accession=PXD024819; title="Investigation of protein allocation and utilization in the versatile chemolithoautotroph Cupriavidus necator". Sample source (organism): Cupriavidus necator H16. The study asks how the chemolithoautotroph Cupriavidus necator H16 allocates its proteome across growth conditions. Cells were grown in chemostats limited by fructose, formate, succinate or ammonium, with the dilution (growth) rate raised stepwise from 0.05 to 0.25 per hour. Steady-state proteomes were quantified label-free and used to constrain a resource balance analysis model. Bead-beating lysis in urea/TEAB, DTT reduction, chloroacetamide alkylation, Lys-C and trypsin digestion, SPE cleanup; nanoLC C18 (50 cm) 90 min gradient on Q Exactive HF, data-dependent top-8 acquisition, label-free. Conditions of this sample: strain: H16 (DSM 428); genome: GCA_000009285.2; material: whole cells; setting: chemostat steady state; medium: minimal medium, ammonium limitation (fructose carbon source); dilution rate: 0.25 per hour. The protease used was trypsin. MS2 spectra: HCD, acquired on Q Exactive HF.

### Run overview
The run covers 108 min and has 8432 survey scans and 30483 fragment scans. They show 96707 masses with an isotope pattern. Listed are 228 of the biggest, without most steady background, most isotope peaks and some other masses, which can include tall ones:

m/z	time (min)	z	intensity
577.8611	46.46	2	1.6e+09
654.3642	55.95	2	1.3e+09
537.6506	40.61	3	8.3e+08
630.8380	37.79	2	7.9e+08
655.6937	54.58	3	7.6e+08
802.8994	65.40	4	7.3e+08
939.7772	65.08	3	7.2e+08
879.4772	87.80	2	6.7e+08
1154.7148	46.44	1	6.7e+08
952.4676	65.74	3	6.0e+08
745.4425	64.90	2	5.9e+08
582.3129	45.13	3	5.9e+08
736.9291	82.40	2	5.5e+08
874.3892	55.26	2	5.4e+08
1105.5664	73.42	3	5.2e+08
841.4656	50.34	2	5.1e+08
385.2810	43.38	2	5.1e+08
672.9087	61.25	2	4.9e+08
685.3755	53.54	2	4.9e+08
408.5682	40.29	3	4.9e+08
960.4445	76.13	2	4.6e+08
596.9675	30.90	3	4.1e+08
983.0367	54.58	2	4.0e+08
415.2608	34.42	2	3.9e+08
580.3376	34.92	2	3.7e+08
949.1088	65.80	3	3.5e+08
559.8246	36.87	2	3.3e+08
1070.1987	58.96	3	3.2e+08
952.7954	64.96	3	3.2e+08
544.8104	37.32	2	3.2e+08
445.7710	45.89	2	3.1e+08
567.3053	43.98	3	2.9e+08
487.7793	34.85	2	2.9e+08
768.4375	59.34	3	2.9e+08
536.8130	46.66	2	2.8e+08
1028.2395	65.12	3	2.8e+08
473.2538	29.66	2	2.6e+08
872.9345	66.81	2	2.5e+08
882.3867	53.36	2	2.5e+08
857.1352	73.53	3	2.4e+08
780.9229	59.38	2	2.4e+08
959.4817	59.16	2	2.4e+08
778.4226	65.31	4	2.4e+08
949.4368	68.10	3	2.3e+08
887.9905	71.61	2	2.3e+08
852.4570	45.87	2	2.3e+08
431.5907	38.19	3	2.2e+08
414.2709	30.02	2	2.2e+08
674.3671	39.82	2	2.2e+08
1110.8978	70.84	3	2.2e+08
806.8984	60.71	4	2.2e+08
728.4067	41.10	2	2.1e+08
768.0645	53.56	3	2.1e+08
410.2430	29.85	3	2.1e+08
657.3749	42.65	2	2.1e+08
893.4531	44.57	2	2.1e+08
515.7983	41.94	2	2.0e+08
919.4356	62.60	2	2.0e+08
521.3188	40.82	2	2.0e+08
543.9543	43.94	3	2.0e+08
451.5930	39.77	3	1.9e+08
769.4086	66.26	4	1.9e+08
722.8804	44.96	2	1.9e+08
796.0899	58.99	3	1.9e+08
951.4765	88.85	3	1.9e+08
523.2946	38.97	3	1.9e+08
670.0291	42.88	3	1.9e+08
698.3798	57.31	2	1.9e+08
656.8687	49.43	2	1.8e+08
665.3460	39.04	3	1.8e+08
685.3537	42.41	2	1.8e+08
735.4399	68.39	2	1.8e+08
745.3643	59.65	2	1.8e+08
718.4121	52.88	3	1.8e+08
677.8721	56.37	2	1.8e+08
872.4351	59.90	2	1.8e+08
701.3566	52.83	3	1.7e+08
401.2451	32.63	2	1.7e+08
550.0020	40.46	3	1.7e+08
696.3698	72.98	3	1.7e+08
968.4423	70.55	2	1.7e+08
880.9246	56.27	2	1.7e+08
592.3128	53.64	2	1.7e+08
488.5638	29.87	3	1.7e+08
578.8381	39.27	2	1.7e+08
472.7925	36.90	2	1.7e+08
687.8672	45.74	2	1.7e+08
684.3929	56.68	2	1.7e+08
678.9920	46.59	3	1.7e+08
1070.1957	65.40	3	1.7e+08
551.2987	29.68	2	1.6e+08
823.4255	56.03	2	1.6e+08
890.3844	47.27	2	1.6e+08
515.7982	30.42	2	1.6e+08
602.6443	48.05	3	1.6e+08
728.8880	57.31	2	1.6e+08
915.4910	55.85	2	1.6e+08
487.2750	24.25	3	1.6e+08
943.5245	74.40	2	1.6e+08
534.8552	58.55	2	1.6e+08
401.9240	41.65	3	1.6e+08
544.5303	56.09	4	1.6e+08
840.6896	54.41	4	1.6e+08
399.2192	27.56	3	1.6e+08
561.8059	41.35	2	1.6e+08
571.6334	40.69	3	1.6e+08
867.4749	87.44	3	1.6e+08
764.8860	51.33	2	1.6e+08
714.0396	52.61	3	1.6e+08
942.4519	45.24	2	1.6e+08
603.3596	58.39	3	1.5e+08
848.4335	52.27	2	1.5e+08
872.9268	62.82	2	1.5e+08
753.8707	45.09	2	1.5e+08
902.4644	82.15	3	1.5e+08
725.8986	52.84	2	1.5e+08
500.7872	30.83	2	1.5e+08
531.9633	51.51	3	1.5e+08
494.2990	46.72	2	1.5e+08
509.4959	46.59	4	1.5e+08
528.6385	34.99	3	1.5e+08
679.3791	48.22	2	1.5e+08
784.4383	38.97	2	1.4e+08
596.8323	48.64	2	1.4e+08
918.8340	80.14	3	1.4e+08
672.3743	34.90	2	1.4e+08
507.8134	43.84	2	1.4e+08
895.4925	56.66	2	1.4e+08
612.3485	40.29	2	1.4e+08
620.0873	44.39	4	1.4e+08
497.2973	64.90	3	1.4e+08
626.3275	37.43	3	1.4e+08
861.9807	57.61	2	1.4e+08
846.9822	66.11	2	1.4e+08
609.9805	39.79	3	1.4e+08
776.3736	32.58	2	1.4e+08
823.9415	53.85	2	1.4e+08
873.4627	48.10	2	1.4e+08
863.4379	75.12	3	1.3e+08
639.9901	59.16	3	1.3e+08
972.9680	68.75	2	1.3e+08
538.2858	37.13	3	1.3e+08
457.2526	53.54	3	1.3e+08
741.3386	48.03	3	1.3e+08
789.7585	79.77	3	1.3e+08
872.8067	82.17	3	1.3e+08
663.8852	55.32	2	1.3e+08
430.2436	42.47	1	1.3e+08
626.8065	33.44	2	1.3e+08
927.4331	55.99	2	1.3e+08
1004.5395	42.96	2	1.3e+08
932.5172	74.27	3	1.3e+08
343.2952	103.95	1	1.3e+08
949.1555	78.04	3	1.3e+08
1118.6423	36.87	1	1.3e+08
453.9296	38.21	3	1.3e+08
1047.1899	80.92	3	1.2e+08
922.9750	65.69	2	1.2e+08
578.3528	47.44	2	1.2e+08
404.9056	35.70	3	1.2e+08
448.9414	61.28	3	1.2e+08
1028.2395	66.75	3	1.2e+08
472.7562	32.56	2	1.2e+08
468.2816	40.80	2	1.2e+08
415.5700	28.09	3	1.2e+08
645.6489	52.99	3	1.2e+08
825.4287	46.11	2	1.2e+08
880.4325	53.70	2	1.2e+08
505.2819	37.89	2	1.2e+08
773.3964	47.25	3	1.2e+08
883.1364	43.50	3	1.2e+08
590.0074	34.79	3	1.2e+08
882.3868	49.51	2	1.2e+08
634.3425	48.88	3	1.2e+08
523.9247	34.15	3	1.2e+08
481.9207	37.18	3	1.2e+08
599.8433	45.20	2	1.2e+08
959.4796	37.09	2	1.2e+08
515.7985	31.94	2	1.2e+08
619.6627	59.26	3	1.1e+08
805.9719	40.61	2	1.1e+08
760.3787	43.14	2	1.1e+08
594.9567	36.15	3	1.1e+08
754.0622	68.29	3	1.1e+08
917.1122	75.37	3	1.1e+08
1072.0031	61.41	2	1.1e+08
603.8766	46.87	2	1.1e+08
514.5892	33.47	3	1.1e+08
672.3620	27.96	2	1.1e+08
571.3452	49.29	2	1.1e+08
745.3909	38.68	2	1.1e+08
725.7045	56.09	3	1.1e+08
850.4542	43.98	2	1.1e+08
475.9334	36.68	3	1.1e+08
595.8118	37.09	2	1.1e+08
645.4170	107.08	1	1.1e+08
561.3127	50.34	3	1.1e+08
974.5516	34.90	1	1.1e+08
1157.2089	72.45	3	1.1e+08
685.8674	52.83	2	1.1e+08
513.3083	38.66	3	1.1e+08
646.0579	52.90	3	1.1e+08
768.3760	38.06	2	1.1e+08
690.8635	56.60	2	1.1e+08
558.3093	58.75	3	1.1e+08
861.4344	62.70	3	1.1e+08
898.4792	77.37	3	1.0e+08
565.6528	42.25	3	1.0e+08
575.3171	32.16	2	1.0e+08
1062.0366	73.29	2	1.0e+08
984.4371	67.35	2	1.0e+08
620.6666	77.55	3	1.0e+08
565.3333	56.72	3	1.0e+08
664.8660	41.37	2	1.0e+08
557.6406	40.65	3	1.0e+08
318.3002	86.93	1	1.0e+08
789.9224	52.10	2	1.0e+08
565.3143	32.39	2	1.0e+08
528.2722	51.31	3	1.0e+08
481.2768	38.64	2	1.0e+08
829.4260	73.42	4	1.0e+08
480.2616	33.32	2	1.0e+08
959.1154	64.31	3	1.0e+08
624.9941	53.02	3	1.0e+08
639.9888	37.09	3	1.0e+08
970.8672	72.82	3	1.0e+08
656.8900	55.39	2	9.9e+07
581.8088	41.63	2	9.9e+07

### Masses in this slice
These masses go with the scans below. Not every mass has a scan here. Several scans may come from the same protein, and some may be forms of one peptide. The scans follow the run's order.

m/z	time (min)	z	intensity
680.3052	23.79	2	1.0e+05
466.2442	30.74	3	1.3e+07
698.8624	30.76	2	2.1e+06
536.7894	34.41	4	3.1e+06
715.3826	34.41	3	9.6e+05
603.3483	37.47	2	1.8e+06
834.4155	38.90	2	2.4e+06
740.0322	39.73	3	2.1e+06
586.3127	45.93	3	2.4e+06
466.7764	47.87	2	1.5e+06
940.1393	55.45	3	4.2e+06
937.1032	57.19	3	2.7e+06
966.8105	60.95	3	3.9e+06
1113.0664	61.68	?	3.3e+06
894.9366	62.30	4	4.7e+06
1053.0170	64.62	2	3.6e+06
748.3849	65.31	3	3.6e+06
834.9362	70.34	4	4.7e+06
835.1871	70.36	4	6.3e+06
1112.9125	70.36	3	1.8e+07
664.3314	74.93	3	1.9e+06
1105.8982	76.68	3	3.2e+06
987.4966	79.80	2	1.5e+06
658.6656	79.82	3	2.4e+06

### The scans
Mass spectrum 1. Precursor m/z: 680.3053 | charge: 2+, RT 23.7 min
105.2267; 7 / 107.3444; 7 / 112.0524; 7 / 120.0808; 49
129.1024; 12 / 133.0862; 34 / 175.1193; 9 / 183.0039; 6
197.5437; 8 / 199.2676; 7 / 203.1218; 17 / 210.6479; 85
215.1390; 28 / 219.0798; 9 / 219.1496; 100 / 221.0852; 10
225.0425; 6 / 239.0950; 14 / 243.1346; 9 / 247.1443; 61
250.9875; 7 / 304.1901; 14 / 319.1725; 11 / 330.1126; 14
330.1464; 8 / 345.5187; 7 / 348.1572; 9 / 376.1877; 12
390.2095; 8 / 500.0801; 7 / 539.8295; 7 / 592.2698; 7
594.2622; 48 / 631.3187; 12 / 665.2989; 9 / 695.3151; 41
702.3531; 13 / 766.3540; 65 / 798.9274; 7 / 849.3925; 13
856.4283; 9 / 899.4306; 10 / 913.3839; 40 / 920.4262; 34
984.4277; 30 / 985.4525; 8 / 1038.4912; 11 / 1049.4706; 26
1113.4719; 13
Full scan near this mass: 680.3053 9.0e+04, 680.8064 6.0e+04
Likeliest peptide: VFEAM(+15.99)ATGM(+15.99)AGSR [0.99]
Protein: 3-Hydroxyisobutyrate dehydrogenase (H16_A3004, Q0K7E1)
Marked peaks:
120.0808 imm F
175.1193 y1
219.0798 int AM(+15.99)
219.1496 a2
247.1443 b2
319.1725 y3
348.1572 y7 2+
376.1877 b3
390.2095 y4
594.2622 b5
631.3187 y7-CH4SO
665.2989 b6
695.3151 y7
702.3531 y8-CH4SO
766.3540 b7
849.3925 y9-CH4SO
913.3839 y9
920.4262 y10-CH4SO
984.4277 y10
1049.4706 y11-CH4SO
1113.4719 y11

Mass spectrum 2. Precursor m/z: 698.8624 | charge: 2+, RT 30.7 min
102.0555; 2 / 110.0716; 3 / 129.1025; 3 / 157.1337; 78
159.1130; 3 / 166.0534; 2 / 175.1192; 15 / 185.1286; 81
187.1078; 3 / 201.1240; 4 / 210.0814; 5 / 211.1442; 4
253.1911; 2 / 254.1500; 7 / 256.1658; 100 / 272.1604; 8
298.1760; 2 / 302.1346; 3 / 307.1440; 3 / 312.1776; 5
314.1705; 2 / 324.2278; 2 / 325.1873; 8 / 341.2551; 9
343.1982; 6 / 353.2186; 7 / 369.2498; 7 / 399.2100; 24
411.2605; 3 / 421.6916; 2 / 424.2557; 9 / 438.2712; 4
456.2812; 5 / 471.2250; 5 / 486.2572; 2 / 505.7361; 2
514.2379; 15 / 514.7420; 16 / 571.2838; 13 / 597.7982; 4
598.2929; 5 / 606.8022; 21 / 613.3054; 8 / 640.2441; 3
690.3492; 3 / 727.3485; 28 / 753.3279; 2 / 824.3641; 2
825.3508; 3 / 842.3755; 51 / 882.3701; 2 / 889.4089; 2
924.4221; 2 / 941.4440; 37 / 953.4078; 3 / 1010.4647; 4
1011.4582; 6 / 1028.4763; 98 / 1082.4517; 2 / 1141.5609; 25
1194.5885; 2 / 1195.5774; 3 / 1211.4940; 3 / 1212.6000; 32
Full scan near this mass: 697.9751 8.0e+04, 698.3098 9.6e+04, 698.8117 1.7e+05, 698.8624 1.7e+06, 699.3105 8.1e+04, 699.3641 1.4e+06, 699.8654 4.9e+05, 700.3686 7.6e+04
Likeliest peptide: AIALSVDNVDSHR [0.99]
Protein: Peroxiredoxin (H16_A2819, Q0K7X4)
Marked peaks:
110.0716 imm H
157.1337 a2
159.1130 int SV-CO
175.1192 y1
185.1286 b2
187.1078 int SV
201.1240 int LS
254.1500 int ALS-H2O
256.1658 b3
272.1604 int ALS
302.1346 int SVD
312.1776 y2
341.2551 a4
369.2498 b4
399.2100 y3
421.6916 y7 2+
438.2712 b5-H2O
456.2812 b5
471.2250 y8 2+
505.7361 y9-H2O 2+
514.2379 y4
514.7420 y9 2+
571.2838 y10 2+
597.7982 y11-H2O 2+
598.2929 y11-NH3 2+
606.8022 y11 2+
613.3054 y5
690.3492 prec-NH3 2+
727.3485 y6
824.3641 y7-H2O
825.3508 y7-NH3
842.3755 y7
924.4221 y8-NH3
941.4440 y8
1010.4647 y9-H2O
1011.4582 y9-NH3
1028.4763 y9
1141.5609 y10
1194.5885 y11-H2O
1195.5774 y11-NH3
1212.6000 y11

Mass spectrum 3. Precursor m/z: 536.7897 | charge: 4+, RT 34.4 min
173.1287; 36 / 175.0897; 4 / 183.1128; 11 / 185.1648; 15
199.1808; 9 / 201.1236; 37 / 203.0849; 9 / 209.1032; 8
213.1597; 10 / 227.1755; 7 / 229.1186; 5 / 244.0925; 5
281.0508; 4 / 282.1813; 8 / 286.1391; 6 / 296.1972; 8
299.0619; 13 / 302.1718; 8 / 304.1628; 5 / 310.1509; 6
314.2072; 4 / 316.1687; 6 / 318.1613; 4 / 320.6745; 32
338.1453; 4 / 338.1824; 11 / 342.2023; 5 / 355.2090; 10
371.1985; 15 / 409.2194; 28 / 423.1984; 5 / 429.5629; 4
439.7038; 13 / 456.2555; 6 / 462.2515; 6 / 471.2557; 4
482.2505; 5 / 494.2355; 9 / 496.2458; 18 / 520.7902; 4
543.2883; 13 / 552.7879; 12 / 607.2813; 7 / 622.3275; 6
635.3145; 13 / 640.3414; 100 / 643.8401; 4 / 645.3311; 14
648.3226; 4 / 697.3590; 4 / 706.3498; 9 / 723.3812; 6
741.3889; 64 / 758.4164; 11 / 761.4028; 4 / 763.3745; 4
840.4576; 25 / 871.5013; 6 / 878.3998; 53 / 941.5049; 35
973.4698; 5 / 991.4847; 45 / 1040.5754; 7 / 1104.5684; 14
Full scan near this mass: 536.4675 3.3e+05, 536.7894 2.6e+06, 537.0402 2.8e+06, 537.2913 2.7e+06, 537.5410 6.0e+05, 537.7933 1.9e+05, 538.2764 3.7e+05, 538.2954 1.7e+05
Likeliest peptide: VTHAPEAGDLLVTVTPSTHAK [0.99]
Protein: Isoleucine--tRNA ligase (ileS, Q0K7A0)
Marked peaks:
173.1287 a2
183.1128 b2-H2O
185.1648 int LV-CO
199.1808 int LL-CO
201.1236 b2
209.1032 int HA
213.1597 int LV
227.1755 int LL
229.1186 int DL
244.0925 int AGD
286.1391 int GDL
296.1972 int LVT-H2O
302.1718 int TVT
310.1509 int THA
314.2072 int LVT
318.1613 b6 2+
320.6745 y6 2+
338.1824 b3
342.2023 int DLL
355.2090 y3
371.1985 y7 2+
409.2194 b4
423.1984 int PSTH
439.7038 b9 2+
456.2555 y4
462.2515 y9-H2O 2+
471.2557 y9 2+
494.2355 int PSTHA
496.2458 b10 2+
520.7902 y10 2+
543.2883 y5
552.7879 b11 2+
622.3275 y6-H2O
635.3145 b6
640.3414 y6
643.8401 b13-H2O 2+
706.3498 b7
723.3812 y7-H2O
741.3889 y7
763.3745 b8
840.4576 y8
878.3998 b9
941.5049 y9
973.4698 b10-H2O
991.4847 b10
1040.5754 y10
1104.5684 b11

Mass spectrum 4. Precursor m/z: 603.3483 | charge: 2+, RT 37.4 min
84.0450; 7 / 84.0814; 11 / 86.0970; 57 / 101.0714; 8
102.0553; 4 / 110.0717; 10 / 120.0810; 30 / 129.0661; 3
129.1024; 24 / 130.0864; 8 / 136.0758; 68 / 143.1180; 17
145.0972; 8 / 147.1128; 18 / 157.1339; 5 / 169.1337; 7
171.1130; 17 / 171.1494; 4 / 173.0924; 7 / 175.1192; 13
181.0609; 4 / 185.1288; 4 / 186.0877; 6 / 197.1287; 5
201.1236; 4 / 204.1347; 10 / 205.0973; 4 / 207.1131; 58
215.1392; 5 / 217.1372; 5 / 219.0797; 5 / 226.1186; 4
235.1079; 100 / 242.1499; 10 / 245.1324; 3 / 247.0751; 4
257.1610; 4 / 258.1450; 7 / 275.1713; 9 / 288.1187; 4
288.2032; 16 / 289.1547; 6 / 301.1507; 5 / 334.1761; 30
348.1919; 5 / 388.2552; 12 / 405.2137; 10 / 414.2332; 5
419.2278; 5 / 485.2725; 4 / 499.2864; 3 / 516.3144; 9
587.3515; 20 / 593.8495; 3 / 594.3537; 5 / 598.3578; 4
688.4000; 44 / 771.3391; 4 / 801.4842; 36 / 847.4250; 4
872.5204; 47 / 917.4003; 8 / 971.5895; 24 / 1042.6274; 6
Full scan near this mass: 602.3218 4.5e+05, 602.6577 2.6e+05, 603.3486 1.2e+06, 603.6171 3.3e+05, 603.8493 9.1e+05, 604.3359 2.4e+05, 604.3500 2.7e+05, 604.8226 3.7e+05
Likeliest peptide: YAVALTAQLQK [0.99]
Protein: Isoleucine--tRNA ligase (ileS, Q0K7A0)
Marked peaks:
84.0450 imm Q-NH3
84.0814 imm K-NH3
86.0970 imm L/I
101.0714 imm Q
129.1024 y1-H2O
130.0864 y1-NH3
136.0758 imm Y
143.1180 int AV-CO
145.0972 int TA-CO
147.1128 y1
157.1339 int AL-CO
171.1130 int AV
173.0924 int TA
185.1288 int AL
197.1287 int LT-H2O
207.1131 a2
215.1392 int LT
235.1079 b2
242.1499 int QL
257.1610 y2-H2O
258.1450 y2-NH3
275.1713 y2
301.1507 int TAQ
334.1761 b3
388.2552 y3
405.2137 b4
414.2332 int LTAQ
499.2864 y4-NH3
516.3144 y4
587.3515 y5
688.4000 y6
801.4842 y7
872.5204 y8
971.5895 y9
1042.6274 y10

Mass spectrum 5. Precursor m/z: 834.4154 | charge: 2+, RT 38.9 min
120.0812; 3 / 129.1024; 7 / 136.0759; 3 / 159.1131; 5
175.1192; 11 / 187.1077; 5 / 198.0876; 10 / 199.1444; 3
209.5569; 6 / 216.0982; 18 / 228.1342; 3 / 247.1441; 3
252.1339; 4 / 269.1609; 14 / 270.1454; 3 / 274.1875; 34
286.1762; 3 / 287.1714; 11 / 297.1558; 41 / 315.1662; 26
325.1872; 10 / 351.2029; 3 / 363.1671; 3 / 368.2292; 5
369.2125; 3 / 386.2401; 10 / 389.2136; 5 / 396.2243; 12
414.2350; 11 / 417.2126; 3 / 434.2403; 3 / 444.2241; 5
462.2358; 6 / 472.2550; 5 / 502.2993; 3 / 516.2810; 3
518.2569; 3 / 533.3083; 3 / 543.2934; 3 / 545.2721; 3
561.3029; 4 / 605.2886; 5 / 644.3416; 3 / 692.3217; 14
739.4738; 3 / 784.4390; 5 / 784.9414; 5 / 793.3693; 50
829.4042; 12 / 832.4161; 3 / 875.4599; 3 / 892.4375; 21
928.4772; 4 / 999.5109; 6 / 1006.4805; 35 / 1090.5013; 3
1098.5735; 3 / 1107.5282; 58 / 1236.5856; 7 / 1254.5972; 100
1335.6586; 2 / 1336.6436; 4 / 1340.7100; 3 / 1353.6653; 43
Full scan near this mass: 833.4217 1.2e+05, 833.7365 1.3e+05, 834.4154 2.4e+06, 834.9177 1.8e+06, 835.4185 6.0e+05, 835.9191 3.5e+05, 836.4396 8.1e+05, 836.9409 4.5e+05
Likeliest peptide: GASVVFTNVTSSEDVR [0.99]
Protein: 3-Hydroxyisobutyrate dehydrogenase (H16_A3004, Q0K7E1)
Marked peaks:
120.0812 imm F
159.1131 int SV-CO
175.1192 y1
187.1077 int SV
198.0876 b3-H2O
199.1444 int VV
216.0982 b3
247.1441 int VF
274.1875 y2
286.1762 int SVV
287.1714 a4
297.1558 b4-H2O
315.1662 b4
363.1671 int FTN
386.2401 a5
389.2136 y3
396.2243 b5-H2O
414.2350 b5
462.2358 int VFTN
518.2569 y4
533.3083 a6
543.2934 b6-H2O
561.3029 b6
605.2886 y5
644.3416 b7-H2O
692.3217 y6
793.3693 y7
875.4599 b9
892.4375 y8
1006.4805 y9
1090.5013 y10-NH3
1107.5282 y10
1236.5856 y11-H2O
1254.5972 y11
1335.6586 y12-H2O
1336.6436 y12-NH3
1353.6653 y12

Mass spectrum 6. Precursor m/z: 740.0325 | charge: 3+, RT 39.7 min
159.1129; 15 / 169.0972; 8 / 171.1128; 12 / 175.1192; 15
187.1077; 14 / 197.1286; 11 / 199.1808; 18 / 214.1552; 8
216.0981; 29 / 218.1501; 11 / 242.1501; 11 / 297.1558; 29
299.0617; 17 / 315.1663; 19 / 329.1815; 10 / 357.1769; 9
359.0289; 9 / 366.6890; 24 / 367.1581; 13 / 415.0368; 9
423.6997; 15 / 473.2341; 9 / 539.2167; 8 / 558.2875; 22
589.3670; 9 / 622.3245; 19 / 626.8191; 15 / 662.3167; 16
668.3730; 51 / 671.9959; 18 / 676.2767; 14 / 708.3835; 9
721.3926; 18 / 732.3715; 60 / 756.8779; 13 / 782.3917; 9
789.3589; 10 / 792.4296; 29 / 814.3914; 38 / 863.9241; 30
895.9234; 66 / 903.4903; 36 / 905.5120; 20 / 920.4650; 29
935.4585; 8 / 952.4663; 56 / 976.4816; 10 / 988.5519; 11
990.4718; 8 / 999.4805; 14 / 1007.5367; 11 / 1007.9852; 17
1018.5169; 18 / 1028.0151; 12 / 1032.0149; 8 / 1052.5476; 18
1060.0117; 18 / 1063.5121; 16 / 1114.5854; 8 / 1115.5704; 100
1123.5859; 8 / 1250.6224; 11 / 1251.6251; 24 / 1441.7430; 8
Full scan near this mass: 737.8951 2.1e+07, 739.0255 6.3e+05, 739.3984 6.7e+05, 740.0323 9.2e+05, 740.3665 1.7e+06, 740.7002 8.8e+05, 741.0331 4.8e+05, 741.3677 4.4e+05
Likeliest peptide: VSQLYDM(+15.99)IHPN(+0.98)ANETLTVR [0.98]
Protein: Peroxiredoxin (H16_A2819, Q0K7X4)
Marked peaks:
159.1129 a2
169.0972 b2-H2O
175.1192 y1
187.1077 b2
214.1552 int QL-CO
216.0981 int SQ
242.1501 int QL
297.1558 b3-H2O
315.1663 b3
329.1815 int SQL
539.2167 int LYDM(+15.99)
558.2875 y10 2+
589.3670 y5
626.8191 y11 2+
756.8779 y13 2+
782.3917 y14-CH4SO 2+
814.3914 y14 2+
863.9241 y15-CH4SO 2+
895.9234 y15 2+
903.4903 y8
920.4650 y16-CH4SO 2+
952.4663 y16 2+
1007.9852 y17-NH3 2+
1018.5169 y9
1028.0151 y18-CH4SO 2+
1060.0117 y18 2+
1115.5704 y10

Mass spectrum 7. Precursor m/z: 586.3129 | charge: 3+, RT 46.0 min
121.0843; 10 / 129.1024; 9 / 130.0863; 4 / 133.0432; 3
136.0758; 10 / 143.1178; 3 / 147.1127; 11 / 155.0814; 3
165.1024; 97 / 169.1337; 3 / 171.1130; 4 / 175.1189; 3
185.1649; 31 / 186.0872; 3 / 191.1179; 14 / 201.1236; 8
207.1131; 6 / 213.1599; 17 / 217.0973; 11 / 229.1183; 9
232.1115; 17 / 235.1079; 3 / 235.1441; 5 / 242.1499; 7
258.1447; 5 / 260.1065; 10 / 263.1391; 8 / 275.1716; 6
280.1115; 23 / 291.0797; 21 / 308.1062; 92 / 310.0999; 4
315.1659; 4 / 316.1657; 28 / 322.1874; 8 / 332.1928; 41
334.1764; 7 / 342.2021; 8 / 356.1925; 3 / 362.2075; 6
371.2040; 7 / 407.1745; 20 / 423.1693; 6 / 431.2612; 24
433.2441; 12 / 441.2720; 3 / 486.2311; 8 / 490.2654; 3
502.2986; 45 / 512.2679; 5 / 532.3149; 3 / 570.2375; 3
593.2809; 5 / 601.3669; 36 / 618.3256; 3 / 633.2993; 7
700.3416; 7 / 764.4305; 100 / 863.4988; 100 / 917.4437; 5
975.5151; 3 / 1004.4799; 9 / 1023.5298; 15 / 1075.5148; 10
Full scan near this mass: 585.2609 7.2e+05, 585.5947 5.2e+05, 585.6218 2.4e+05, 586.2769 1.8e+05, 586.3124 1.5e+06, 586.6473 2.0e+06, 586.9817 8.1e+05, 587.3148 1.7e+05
Likeliest peptide: IVEVLQASGNLFN(+0.98)SHK [0.90]
Protein: Isoleucine--tRNA ligase (ileS, Q0K7A0)
Marked peaks:
129.1024 y1-H2O
130.0863 y1-NH3
147.1127 y1
185.1649 a2
213.1599 b2
235.1079 y4-NH3 2+
342.2021 b3
371.2040 y3
441.2720 b4
486.2311 y4
593.2809 y11-H2O 2+
633.2993 y5
917.4437 y8
1004.4799 y9
1075.5148 y10

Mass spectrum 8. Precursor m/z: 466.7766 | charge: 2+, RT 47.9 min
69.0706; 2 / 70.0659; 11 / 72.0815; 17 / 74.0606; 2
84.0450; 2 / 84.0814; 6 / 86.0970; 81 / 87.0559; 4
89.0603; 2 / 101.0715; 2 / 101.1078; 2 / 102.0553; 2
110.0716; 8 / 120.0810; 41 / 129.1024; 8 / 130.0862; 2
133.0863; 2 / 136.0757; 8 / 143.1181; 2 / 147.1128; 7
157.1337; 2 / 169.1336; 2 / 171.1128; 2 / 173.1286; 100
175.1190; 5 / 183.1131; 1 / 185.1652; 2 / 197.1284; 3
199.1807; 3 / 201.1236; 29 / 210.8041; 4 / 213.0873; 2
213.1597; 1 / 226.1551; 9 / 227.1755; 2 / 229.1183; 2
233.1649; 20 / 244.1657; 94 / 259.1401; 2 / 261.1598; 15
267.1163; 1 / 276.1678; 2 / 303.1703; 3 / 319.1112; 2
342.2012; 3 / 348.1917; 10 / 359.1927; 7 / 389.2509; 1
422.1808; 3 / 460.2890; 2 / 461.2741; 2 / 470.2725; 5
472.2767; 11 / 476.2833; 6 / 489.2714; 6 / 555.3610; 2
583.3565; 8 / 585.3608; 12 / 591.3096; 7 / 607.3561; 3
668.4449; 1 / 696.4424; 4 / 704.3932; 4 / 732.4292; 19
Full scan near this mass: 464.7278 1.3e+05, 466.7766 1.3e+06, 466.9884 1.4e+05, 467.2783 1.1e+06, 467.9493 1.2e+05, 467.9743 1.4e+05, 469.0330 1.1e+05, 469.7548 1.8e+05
Likeliest peptide: SLFIIDPK [0.99]
Protein: Peroxiredoxin (H16_A2819, Q0K7X4)
Marked peaks:
70.0659 imm P
84.0814 imm K-NH3
86.0970 imm L/I
101.1078 imm K
120.0810 imm F
129.1024 y1-H2O
130.0862 y1-NH3
147.1128 y1
173.1286 a2
183.1131 b2-H2O
199.1807 int II-CO
201.1236 b2
213.0873 int DP
226.1551 y2-H2O
227.1755 int II
229.1183 int ID
233.1649 int LF-CO
244.1657 y2
261.1598 int LF
342.2012 int IID
348.1917 b3
359.1927 y3
461.2741 b4
472.2767 y4
489.2714 int FIID
585.3608 y5
732.4292 y6
Probable co-eluting peptide: RDVVILLDSITR (3+, m/z 467.28): y1 175.1190, y2 276.1678, y3 389.2509, b4 470.2725, y4 476.2833, b5 583.3565, y5 591.3096, b6 696.4424, y6 704.3932

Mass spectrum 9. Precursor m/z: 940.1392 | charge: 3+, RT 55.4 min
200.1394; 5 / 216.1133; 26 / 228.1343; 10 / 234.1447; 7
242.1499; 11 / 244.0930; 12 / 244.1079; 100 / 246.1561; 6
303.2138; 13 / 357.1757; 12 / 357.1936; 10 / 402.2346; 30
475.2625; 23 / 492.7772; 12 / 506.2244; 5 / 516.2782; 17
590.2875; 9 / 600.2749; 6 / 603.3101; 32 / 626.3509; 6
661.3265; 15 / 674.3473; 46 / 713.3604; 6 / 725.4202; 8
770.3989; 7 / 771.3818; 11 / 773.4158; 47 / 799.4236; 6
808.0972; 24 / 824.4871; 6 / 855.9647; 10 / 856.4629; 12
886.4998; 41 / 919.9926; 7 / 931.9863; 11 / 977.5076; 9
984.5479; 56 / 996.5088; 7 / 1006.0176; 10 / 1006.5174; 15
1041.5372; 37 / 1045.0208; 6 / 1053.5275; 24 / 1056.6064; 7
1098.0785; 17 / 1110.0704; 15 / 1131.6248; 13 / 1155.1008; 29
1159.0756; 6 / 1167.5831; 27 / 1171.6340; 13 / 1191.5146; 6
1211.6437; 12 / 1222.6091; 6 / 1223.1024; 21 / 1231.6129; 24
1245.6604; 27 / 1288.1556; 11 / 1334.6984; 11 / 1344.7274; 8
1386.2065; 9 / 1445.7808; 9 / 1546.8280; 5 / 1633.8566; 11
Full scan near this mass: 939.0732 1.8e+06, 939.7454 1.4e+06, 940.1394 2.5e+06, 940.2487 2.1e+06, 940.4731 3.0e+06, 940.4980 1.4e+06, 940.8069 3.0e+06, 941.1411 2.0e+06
Likeliest peptide: GWIQDINETQSTTVNFPILADGDRK [0.99]
Protein: Peroxiredoxin (H16_A2819, Q0K7X4)
Marked peaks:
200.1394 int IN-CO
216.1133 a2
228.1343 int IN
242.1499 int IQ
244.0930 int QD
244.1079 b2
303.2138 y2
357.1757 int IQD
357.1936 b3
475.2625 y4
492.7772 y9 2+
590.2875 y5
600.2749 b5
661.3265 y6
713.3604 b6
931.9863 y17 2+
984.5479 y9
996.5088 y18 2+
1045.0208 y19-NH3 2+
1053.5275 y19 2+
1110.0704 y20 2+
1131.6248 y10
1159.0756 y21-NH3 2+
1167.5831 y21 2+
1222.6091 y22-H2O 2+
1223.1024 y22-NH3 2+
1231.6129 y22 2+
1245.6604 y11
1288.1556 y23 2+
1344.7274 y12
1445.7808 y13
1546.8280 y14
1633.8566 y15
Probable co-eluting peptide: SDKPVVVVGSM(+15.99)RPGTALGADGALNLYDAVLVASNPASK (4+, m/z 939.75): y2 234.1447, y4 402.2346, y5 516.2782, y6 603.3101, b6 626.3509, y7 674.3473, b7 725.4202, y8 773.4158, b8 824.4871, y9 886.4998, y11 1056.6064, y12 1171.6340, y13 1334.6984

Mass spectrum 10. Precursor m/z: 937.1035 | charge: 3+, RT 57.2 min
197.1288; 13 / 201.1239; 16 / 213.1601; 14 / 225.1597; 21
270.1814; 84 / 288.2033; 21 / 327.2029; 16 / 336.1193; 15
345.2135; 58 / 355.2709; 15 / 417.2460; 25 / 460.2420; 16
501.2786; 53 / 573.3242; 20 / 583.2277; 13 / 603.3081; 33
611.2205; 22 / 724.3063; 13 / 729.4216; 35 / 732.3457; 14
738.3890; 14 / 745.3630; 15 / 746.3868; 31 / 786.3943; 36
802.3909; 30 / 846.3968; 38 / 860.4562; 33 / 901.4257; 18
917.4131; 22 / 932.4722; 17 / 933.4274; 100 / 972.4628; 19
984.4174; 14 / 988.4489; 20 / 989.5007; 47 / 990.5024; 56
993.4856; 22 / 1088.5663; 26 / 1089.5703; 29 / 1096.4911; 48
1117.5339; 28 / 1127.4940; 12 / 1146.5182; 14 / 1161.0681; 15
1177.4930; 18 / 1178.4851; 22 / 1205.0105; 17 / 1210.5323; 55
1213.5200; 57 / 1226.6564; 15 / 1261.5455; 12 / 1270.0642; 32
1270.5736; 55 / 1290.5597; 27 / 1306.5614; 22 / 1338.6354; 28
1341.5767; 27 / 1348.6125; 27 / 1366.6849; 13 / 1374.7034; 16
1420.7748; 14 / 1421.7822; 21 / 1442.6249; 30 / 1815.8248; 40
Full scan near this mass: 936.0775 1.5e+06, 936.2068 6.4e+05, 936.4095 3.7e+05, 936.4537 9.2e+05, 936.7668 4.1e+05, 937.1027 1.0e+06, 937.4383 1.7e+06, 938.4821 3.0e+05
Likeliest peptide: LGVLGDWDHPYLTMNYSNEADELR isolated at M+1 [0.99]
Protein: Isoleucine--tRNA ligase (ileS, Q0K7A0)
Marked peaks:
270.1814 b3
288.2033 y2
327.2029 int GVLG
417.2460 y3
603.3081 y5
732.3457 y6
846.3968 y7
933.4274 y8
993.4856 b9
1096.4911 y9
1127.4940 y18 2+
1205.0105 y20-NH3 2+
1210.5323 y10
1213.5200 y20 2+
1261.5455 y21-NH3 2+
1270.0642 y21 2+
1270.5736 y21 2+ isotope
1341.5767 y11
1366.6849 b12
1442.6249 y12
1815.8248 y15

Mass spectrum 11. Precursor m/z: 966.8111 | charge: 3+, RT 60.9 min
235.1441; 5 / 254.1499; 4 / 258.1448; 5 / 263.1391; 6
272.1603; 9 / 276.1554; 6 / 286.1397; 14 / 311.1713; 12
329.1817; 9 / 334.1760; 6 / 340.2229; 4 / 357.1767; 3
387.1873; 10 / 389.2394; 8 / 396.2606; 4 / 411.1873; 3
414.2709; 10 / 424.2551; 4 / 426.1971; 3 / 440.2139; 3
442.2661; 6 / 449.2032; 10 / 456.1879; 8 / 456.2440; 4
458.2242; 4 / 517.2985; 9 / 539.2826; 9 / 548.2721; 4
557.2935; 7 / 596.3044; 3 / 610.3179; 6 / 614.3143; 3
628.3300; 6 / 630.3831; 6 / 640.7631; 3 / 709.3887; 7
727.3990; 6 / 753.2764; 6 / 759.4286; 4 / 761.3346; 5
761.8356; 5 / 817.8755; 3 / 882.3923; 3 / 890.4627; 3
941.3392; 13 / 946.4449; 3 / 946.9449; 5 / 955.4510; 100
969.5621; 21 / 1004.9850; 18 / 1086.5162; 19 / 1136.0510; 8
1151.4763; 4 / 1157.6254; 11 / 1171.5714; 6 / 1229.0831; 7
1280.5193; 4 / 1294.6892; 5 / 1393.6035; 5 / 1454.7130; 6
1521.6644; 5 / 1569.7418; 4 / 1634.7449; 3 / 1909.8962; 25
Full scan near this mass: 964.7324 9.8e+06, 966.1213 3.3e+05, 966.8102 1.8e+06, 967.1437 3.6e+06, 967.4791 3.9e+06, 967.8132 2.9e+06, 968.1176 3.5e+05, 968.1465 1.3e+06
Likeliest peptide: GLTGLDAVYVPGWDC(+57.02)HGMPIEIQIEK [0.99]
Protein: Isoleucine--tRNA ligase (ileS, Q0K7A0)
Marked peaks:
235.1441 int VY-CO
254.1499 b3-H2O
258.1448 y2-H2O
263.1391 int VY
272.1603 b3
276.1554 y2
286.1397 int GLD
311.1713 b4-H2O
329.1817 b4
334.1760 int AVY
357.1767 int GLDA
387.1873 int TGLD
389.2394 y3
414.2709 a5
424.2551 b5-H2O
442.2661 b5
449.2032 int DAVY
456.1879 int PGWD
517.2985 y4
539.2826 b6-H2O
557.2935 b6
610.3179 b7-H2O
628.3300 b7
630.3831 y5
709.3887 b8-H2O
727.3990 b8
753.2764 int PGWDC(+57.02)H
759.4286 y6
890.4627 b9
946.4449 y16-H2O 2+
946.9449 y16-NH3 2+
955.4510 y16 2+
969.5621 y8
1004.9850 y17 2+
1086.5162 y18 2+
1136.0510 y19 2+
1157.6254 y10
1171.5714 y20 2+
1229.0831 y21 2+
1294.6892 y11
1454.7130 y12
1569.7418 y13
1909.8962 y16

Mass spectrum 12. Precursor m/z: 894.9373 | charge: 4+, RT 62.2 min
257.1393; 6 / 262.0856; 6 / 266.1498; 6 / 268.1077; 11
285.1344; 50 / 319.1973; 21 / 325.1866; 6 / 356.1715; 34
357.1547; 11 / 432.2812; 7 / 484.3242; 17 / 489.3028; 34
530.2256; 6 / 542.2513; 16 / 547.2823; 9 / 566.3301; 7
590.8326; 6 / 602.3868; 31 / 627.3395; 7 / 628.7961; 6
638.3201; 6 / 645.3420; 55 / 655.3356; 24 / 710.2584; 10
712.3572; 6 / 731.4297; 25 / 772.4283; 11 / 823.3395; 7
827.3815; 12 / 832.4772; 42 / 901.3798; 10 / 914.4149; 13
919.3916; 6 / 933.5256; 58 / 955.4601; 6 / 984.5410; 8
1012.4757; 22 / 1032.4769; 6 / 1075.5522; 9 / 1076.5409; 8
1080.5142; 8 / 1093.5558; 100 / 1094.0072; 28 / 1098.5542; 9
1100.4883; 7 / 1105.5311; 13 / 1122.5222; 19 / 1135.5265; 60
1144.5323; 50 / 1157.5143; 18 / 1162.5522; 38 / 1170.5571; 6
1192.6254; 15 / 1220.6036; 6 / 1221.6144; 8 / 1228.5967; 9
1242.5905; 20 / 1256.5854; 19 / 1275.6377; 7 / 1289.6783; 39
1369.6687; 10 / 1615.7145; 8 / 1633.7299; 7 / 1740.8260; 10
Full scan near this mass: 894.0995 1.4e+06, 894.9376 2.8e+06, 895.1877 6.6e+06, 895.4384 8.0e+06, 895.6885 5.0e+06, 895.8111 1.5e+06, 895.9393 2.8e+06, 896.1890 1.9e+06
Likeliest peptide: FHAWLGDSWGVLFSHPADYTPVC(+57.02)TTELGLTAK [0.99]
Protein: Peroxiredoxin (H16_A2819, Q0K7X4)
Marked peaks:
257.1393 a2
262.0856 int C(+57.02)T
285.1344 b2
319.1973 y3
356.1715 b3
432.2812 y4
489.3028 y5
542.2513 b4
547.2823 y10 2+
602.3868 y6
627.3395 a5
628.7961 b11 2+
645.3420 y12 2+
655.3356 b5
712.3572 b6
731.4297 y7
827.3815 b7
832.4772 y8
914.4149 b8
933.5256 y9
1012.4757 b18 2+
1075.5522 y10-H2O
1093.5558 y10
1094.0072 b19 2+
1100.4883 b9
1135.5265 b20-H2O 2+
1144.5323 b20 2+
1157.5143 b10
1192.6254 y11
1228.5967 a11
1242.5905 b22 2+
1256.5854 b11
1289.6783 y12
1369.6687 b12
1740.8260 b15

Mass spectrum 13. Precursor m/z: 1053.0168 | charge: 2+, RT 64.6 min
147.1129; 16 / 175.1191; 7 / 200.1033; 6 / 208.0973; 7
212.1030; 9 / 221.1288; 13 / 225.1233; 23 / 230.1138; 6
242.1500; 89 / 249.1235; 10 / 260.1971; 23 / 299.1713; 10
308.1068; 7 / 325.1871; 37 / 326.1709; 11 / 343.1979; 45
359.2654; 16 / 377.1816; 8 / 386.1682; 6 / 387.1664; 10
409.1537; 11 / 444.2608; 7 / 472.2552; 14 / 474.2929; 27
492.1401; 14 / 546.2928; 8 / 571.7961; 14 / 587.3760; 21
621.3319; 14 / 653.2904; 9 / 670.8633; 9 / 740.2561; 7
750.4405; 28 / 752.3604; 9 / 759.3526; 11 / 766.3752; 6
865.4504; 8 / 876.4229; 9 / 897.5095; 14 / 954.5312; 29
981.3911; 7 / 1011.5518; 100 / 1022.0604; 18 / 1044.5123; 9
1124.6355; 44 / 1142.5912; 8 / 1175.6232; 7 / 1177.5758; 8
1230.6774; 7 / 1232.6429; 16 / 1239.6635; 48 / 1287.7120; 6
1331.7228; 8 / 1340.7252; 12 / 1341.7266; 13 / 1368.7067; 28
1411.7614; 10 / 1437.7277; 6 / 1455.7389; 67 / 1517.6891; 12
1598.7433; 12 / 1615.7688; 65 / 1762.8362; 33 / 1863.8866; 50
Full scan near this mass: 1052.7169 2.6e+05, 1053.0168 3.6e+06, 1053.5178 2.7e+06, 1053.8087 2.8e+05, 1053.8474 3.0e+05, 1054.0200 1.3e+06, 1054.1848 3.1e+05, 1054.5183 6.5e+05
Likeliest peptide: LQTFC(+57.02)SEDLGGFYLDVLK [0.99]
Protein: Isoleucine--tRNA ligase (ileS, Q0K7A0)
Marked peaks:
147.1129 y1
212.1030 int QT-H2O
221.1288 int TF-CO
225.1233 b2-NH3
230.1138 int QT
242.1500 b2
249.1235 int TF
260.1971 y2
308.1068 int FC(+57.02)
325.1871 b3-H2O
326.1709 b3-NH3
343.1979 b3
359.2654 y3
377.1816 int QTF
409.1537 int TFC(+57.02)
472.2552 b4-H2O
474.2929 y4
492.1401 int C(+57.02)SED
587.3760 y5
750.4405 y6
897.5095 y7
954.5312 y8
981.3911 b8
1011.5518 y9
1044.5123 prec-NH3 2+
1124.6355 y10
1239.6635 y11
1368.7067 y12
1437.7277 y13-H2O
1455.7389 y13
1598.7433 y14-NH3
1615.7688 y14
1762.8362 y15
1863.8866 y16

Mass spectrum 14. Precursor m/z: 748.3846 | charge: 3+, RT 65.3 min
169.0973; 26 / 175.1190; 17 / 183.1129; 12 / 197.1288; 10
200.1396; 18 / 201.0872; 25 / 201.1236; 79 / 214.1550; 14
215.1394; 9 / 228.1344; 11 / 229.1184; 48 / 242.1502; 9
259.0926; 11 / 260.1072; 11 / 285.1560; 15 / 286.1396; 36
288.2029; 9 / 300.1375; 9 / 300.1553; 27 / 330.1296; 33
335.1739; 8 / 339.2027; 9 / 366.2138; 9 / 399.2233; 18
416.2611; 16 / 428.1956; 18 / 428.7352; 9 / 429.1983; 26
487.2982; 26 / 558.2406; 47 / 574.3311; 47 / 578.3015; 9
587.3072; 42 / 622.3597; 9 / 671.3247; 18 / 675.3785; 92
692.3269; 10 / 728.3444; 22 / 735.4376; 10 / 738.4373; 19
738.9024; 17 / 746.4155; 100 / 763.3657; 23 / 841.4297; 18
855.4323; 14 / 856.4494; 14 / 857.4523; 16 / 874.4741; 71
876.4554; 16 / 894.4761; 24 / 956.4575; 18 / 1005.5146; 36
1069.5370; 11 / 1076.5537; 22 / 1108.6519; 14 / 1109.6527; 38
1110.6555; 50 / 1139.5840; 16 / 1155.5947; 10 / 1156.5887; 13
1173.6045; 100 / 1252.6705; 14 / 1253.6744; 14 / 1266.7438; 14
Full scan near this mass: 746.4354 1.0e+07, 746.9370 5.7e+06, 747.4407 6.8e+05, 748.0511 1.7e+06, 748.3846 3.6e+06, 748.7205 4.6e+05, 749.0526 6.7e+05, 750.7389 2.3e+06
Likeliest peptide: DIAEEIGLDLPAMQATSAQLR isolated at M+1 [0.99]
Protein: 3-Hydroxyisobutyrate dehydrogenase (H16_A3004, Q0K7E1)
Marked peaks:
169.0973 int PA
175.1190 y1
201.0872 int AE
201.1236 a2
214.1550 int QL-CO
229.1184 b2
242.1502 int QL
259.0926 int EE
260.1072 int MQ
286.1396 int GLD
288.2029 y2
300.1375 int PAM
300.1553 b3
330.1296 int AEE
399.2233 int IGLD
416.2611 y3
428.1956 int PAMQ
428.7352 y8-H2O 2+
429.1983 b4
487.2982 y4
558.2406 b5
574.3311 y5
578.3015 y11-H2O 2+
587.3072 y11 2+
671.3247 b6
675.3785 y6
728.3444 b7
746.4155 y7
841.4297 b8
857.4523 y8-NH3
874.4741 y8
956.4575 b9
1005.5146 y9
1069.5370 b10
1076.5537 y10
1155.5947 y11-H2O
1156.5887 y11-H2O isotope
1173.6045 y11

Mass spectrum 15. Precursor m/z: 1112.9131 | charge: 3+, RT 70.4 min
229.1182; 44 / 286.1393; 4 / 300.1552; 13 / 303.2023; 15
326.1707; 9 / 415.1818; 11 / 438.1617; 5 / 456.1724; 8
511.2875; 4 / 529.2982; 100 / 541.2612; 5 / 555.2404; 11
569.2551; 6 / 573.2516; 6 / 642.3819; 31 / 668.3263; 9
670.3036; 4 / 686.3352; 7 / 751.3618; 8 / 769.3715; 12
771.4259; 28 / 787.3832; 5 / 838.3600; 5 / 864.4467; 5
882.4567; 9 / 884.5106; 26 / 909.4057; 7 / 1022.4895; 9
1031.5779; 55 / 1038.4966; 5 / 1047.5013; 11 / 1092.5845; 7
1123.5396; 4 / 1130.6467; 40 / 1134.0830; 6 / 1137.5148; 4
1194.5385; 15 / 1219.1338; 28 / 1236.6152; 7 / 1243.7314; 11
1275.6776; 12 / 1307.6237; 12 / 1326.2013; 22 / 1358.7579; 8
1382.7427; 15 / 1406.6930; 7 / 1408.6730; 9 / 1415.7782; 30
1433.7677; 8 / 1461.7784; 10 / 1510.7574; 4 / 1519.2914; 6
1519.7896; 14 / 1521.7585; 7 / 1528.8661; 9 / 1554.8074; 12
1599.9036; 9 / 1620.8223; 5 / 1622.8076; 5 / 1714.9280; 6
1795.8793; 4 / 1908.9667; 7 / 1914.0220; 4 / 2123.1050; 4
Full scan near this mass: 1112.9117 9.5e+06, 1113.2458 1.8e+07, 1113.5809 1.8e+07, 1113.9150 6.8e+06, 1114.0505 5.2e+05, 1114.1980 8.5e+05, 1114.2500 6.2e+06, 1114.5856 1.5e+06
Likeliest peptide: VEADGTLTIGITDHAQDALGDIVFLELPEVGK [0.99]
Protein: Glycine cleavage system H protein (gcvH, Q0K5P4)
Marked peaks:
229.1182 b2
286.1393 int LGD
300.1552 b3
303.2023 y3
326.1707 int PEV
415.1818 b4
511.2875 y5-H2O
529.2982 y5
555.2404 b6-H2O
573.2516 b6
642.3819 y6
668.3263 b7-H2O
686.3352 b7
769.3715 b8-H2O
771.4259 y7
787.3832 b8
882.4567 b9-H2O
884.5106 y8
1031.5779 y9
1038.4966 b21-H2O 2+
1047.5013 b21 2+
1130.6467 y10
1134.0830 y21 2+
1219.1338 y23 2+
1243.7314 y11
1275.6776 y24 2+
1326.2013 y25 2+
1358.7579 y12
1382.7427 y26 2+
1415.7782 y13
1461.7784 y28 2+
1519.2914 y29 2+
1519.7896 y29 2+ isotope
1528.8661 y14
1554.8074 y30 2+
1599.9036 y15
1622.8076 b16
1714.9280 y16
1914.0220 y18

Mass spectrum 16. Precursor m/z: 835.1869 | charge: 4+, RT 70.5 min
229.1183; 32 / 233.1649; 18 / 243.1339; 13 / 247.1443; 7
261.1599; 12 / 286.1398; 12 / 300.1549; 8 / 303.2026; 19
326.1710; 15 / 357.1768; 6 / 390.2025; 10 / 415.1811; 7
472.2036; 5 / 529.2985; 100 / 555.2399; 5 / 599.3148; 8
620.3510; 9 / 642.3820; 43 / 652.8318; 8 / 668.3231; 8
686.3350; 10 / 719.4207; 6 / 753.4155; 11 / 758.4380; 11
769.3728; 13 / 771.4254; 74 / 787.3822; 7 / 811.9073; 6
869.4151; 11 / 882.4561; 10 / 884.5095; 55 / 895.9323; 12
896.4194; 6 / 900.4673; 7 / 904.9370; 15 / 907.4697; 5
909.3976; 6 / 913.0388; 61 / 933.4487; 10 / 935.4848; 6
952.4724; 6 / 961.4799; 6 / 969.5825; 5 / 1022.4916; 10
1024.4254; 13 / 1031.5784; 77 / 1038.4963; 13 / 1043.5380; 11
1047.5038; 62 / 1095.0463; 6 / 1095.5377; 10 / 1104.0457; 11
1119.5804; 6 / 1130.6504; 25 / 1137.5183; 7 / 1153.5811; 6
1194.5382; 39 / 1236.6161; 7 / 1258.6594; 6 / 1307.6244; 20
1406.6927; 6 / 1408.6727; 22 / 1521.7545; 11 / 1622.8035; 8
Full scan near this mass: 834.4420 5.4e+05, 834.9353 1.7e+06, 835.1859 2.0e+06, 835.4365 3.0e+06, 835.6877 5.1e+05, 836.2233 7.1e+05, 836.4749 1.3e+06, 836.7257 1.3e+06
Likeliest peptide: VEADGTLTIGITDHAQDALGDIVFLELPEVGK isolated at M+1 [0.99]
Protein: Glycine cleavage system H protein (gcvH, Q0K5P4)
Marked peaks:
229.1183 b2
233.1649 int FL-CO
243.1339 int LE
247.1443 int VF
261.1599 int FL
286.1398 int LGD
300.1549 b3
303.2026 y3
326.1710 int PEV
357.1768 int DALG
390.2025 int FLE
415.1811 b4
472.2036 b5
529.2985 y5
555.2399 b6-H2O
642.3820 y6
668.3231 b7-H2O
686.3350 b7
753.4155 y7-H2O
769.3728 b8-H2O
771.4254 y7
787.3822 b8
811.9073 b16 2+
869.4151 b17 2+
882.4561 b9-H2O
884.5095 y8
895.9323 b18-H2O 2+
896.4194 b18-NH3 2+
900.4673 b9
904.9370 b18 2+
952.4724 b19-H2O 2+
961.4799 b19 2+
1031.5784 y9
1038.4963 b21-H2O 2+
1047.5038 b21 2+
1095.0463 b22-H2O 2+
1095.5377 b22-NH3 2+
1104.0457 b22 2+
1130.6504 y10
1153.5811 b23 2+
1622.8035 b16

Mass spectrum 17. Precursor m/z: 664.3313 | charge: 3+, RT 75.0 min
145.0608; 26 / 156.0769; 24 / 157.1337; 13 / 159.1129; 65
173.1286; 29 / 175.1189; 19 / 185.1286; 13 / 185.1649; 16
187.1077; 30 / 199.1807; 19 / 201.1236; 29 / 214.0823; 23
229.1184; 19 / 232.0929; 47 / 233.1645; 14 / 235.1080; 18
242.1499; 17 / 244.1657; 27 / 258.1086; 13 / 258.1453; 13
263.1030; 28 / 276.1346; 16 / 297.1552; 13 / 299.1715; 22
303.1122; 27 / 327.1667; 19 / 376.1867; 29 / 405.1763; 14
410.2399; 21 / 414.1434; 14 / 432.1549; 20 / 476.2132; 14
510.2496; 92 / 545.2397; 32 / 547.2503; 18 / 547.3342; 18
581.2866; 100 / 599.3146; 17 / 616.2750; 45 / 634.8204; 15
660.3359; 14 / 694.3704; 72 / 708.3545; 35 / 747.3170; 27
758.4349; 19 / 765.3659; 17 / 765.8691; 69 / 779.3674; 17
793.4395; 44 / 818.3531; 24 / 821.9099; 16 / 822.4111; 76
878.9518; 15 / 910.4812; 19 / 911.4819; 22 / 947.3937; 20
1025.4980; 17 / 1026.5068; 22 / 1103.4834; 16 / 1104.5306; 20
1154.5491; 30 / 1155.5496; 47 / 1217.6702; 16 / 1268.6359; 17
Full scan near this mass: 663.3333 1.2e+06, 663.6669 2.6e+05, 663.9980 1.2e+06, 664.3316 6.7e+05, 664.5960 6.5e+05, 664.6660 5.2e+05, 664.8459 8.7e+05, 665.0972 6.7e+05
Likeliest peptide: SVAGLLGAFAGVEAMALEM(+15.99)H isolated at M+1 [0.99]
Protein: Formate dehydrogenase-specific chaperone (torD, Q0K7K6)
Marked peaks:
156.0769 y1
159.1129 a2
187.1077 b2
242.1499 int AGL
258.1453 b3
276.1346 int GAF
297.1552 b4-H2O
303.1122 y2
410.2399 b5-H2O
414.1434 y3-H2O
432.1549 y3
545.2397 y4
616.2750 y5
747.3170 y6
818.3531 y7
947.3937 y8
1103.4834 y10

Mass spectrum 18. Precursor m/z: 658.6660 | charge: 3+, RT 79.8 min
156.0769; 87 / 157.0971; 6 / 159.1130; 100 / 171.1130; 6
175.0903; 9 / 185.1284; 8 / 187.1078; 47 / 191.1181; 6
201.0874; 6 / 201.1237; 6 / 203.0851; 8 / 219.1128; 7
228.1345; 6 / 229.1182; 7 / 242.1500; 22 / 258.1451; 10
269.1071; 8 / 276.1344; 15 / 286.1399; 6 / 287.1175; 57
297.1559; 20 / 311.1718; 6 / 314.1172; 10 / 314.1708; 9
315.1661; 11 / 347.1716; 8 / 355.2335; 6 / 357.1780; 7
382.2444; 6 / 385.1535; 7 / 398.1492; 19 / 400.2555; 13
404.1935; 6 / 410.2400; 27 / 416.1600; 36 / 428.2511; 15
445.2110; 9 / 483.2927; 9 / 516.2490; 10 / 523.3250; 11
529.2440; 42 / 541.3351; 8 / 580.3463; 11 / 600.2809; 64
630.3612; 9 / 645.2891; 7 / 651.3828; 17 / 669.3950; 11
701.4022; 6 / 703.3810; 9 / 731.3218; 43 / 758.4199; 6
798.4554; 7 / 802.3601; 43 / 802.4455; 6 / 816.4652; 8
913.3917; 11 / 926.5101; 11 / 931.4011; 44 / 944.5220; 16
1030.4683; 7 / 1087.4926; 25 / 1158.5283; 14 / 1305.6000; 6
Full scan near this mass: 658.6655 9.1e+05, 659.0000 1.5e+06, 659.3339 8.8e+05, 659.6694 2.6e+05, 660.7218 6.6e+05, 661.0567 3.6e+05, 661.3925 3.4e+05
Likeliest peptide: SVAGLLGAFAGVEAMALEMH [0.99]
Protein: Formate dehydrogenase-specific chaperone (torD, Q0K7K6)
Marked peaks:
156.0769 y1
157.0971 int GV
159.1130 a2
171.1130 int VA
175.0903 int AM-CO
185.1284 int AL
187.1078 b2
191.1181 int AF-CO
201.0874 int EA
201.1237 int VE-CO
203.0851 int AM
219.1128 int AF
228.1345 int VAG
229.1182 int VE
242.1500 int AGL
258.1451 b3
269.1071 y2-H2O
276.1344 int GAF
286.1399 int GVE
287.1175 y2
297.1559 b4-H2O
314.1708 int ALE
315.1661 b4
347.1716 int GAFA
355.2335 int AGLL
357.1780 int AGVE
398.1492 y3-H2O
400.2555 a5
410.2400 b5-H2O
416.1600 y3
428.2511 b5
445.2110 int MALE
523.3250 b6-H2O
529.2440 y4
541.3351 b6
580.3463 b7-H2O
600.2809 y5
651.3828 b8-H2O
669.3950 b8
731.3218 y6
798.4554 b9-H2O
802.3601 y7
816.4652 b9
913.3917 y8-H2O
926.5101 b11-H2O
931.4011 y8
944.5220 b11
1030.4683 y9
1087.4926 y10
1158.5283 y11
1305.6000 y12

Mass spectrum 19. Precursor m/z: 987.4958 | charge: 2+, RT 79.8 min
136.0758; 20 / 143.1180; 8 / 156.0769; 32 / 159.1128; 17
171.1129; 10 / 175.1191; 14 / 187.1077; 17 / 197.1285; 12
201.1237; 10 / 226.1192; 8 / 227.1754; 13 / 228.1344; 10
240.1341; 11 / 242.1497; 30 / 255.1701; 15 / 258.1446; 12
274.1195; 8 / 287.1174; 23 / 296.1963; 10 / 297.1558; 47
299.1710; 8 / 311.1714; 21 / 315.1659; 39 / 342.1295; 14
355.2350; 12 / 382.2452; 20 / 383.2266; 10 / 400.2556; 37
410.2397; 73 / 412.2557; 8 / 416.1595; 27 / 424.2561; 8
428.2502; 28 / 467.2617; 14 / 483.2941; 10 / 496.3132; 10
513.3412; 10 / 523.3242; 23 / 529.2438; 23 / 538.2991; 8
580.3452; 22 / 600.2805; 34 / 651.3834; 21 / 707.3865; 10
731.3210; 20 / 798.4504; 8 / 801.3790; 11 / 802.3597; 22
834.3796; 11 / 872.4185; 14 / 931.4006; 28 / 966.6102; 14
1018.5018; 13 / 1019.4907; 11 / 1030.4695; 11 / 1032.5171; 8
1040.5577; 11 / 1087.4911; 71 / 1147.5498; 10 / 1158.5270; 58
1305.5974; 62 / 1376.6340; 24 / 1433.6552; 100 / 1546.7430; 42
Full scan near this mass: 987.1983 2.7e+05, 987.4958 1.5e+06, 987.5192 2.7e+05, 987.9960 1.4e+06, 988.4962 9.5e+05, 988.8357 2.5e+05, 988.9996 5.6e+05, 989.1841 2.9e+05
The same neutral mass as scan 18, at another charge and at about the same time. Recurring here: that scan's y5, y6, y7, y8, y9, y10, y11 and y12.
Likeliest peptide: SVAGLLGAFAGVEAMALEMH [0.99]
Protein: Formate dehydrogenase-specific chaperone (torD, Q0K7K6)
Marked peaks:
143.1180 int VA-CO
156.0769 y1
159.1128 a2
171.1129 int VA
187.1077 b2
227.1754 int LL
228.1344 int VAG
240.1341 b3-H2O
242.1497 int AGL
258.1446 b3
274.1195 int AMA
287.1174 y2
297.1558 b4-H2O
315.1659 b4
355.2350 int AGLL
400.2556 a5
410.2397 b5-H2O
416.1595 y3
428.2502 b5
523.3242 b6-H2O
529.2438 y4
580.3452 b7-H2O
600.2805 y5
651.3834 b8-H2O
731.3210 y6
798.4504 b9-H2O
802.3597 y7
931.4006 y8
1030.4695 y9
1087.4911 y10
1158.5270 y11
1305.5974 y12
1376.6340 y13
1433.6552 y14
1546.7430 y15

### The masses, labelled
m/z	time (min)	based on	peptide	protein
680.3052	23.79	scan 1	VFEAM(+15.99)ATGM(+15.99)AGSR	3-Hydroxyisobutyrate dehydrogenase (Q0K7E1)
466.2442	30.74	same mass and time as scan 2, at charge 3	AIALSVDNVDSHR	Peroxiredoxin (Q0K7X4)
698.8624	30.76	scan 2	AIALSVDNVDSHR	Peroxiredoxin (Q0K7X4)
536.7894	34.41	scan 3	VTHAPEAGDLLVTVTPSTHAK	ileS
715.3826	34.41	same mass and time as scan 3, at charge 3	VTHAPEAGDLLVTVTPSTHAK	ileS
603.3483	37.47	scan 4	YAVALTAQLQK	ileS
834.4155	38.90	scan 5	GASVVFTNVTSSEDVR	3-Hydroxyisobutyrate dehydrogenase (Q0K7E1)
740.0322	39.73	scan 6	VSQLYDM(+15.99)IHPN(+0.98)ANETLTVR	Peroxiredoxin (Q0K7X4)
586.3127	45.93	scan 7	IVEVLQASGNLFN(+0.98)SHK	ileS
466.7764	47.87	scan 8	SLFIIDPK	Peroxiredoxin (Q0K7X4)
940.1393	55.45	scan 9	GWIQDINETQSTTVNFPILADGDRK	Peroxiredoxin (Q0K7X4)
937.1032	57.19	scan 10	LGVLGDWDHPYLTMNYSNEADELR isolated at M+1	ileS
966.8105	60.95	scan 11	GLTGLDAVYVPGWDC(+57.02)HGMPIEIQIEK	ileS
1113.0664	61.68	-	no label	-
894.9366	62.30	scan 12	FHAWLGDSWGVLFSHPADYTPVC(+57.02)TTELGLTAK	Peroxiredoxin (Q0K7X4)
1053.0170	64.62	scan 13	LQTFC(+57.02)SEDLGGFYLDVLK	ileS
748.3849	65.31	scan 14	DIAEEIGLDLPAMQATSAQLR isolated at M+1	3-Hydroxyisobutyrate dehydrogenase (Q0K7E1)
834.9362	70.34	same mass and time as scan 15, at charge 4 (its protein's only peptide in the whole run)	VEADGTLTIGITDHAQDALGDIVFLELPEVGK	gcvH (rests on one peptide)
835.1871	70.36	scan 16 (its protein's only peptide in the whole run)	VEADGTLTIGITDHAQDALGDIVFLELPEVGK isolated at M+1	gcvH (rests on one peptide)
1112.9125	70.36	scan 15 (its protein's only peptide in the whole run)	VEADGTLTIGITDHAQDALGDIVFLELPEVGK	gcvH (rests on one peptide)
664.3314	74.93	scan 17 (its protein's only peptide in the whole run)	SVAGLLGAFAGVEAMALEM(+15.99)H isolated at M+1	torD (rests on one peptide)
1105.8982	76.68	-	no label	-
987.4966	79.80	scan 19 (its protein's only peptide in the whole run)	SVAGLLGAFAGVEAMALEMH	torD (rests on one peptide)
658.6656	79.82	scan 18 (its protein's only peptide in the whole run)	SVAGLLGAFAGVEAMALEMH	torD (rests on one peptide)

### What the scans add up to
- Scans 1, 5 and 14: 3 peptides of 3-Hydroxyisobutyrate dehydrogenase (H16_A3004, Q0K7E1). These scans cover residues 63-78, 208-220 and 252-272 of its 293 residues.
- Scans 2, 6, 8, 9 and 12: 5 peptides of Peroxiredoxin (H16_A2819, Q0K7X4). These scans cover residues 23-54 and 66-130 of its 212 residues.
- Scans 3, 4, 7, 10, 11 and 13: 6 peptides of Isoleucine--tRNA ligase (ileS, Q0K7A0). These scans cover residues 91-116, 149-172, 398-413, 722-732, 750-767 and 906-926 of its 964 residues.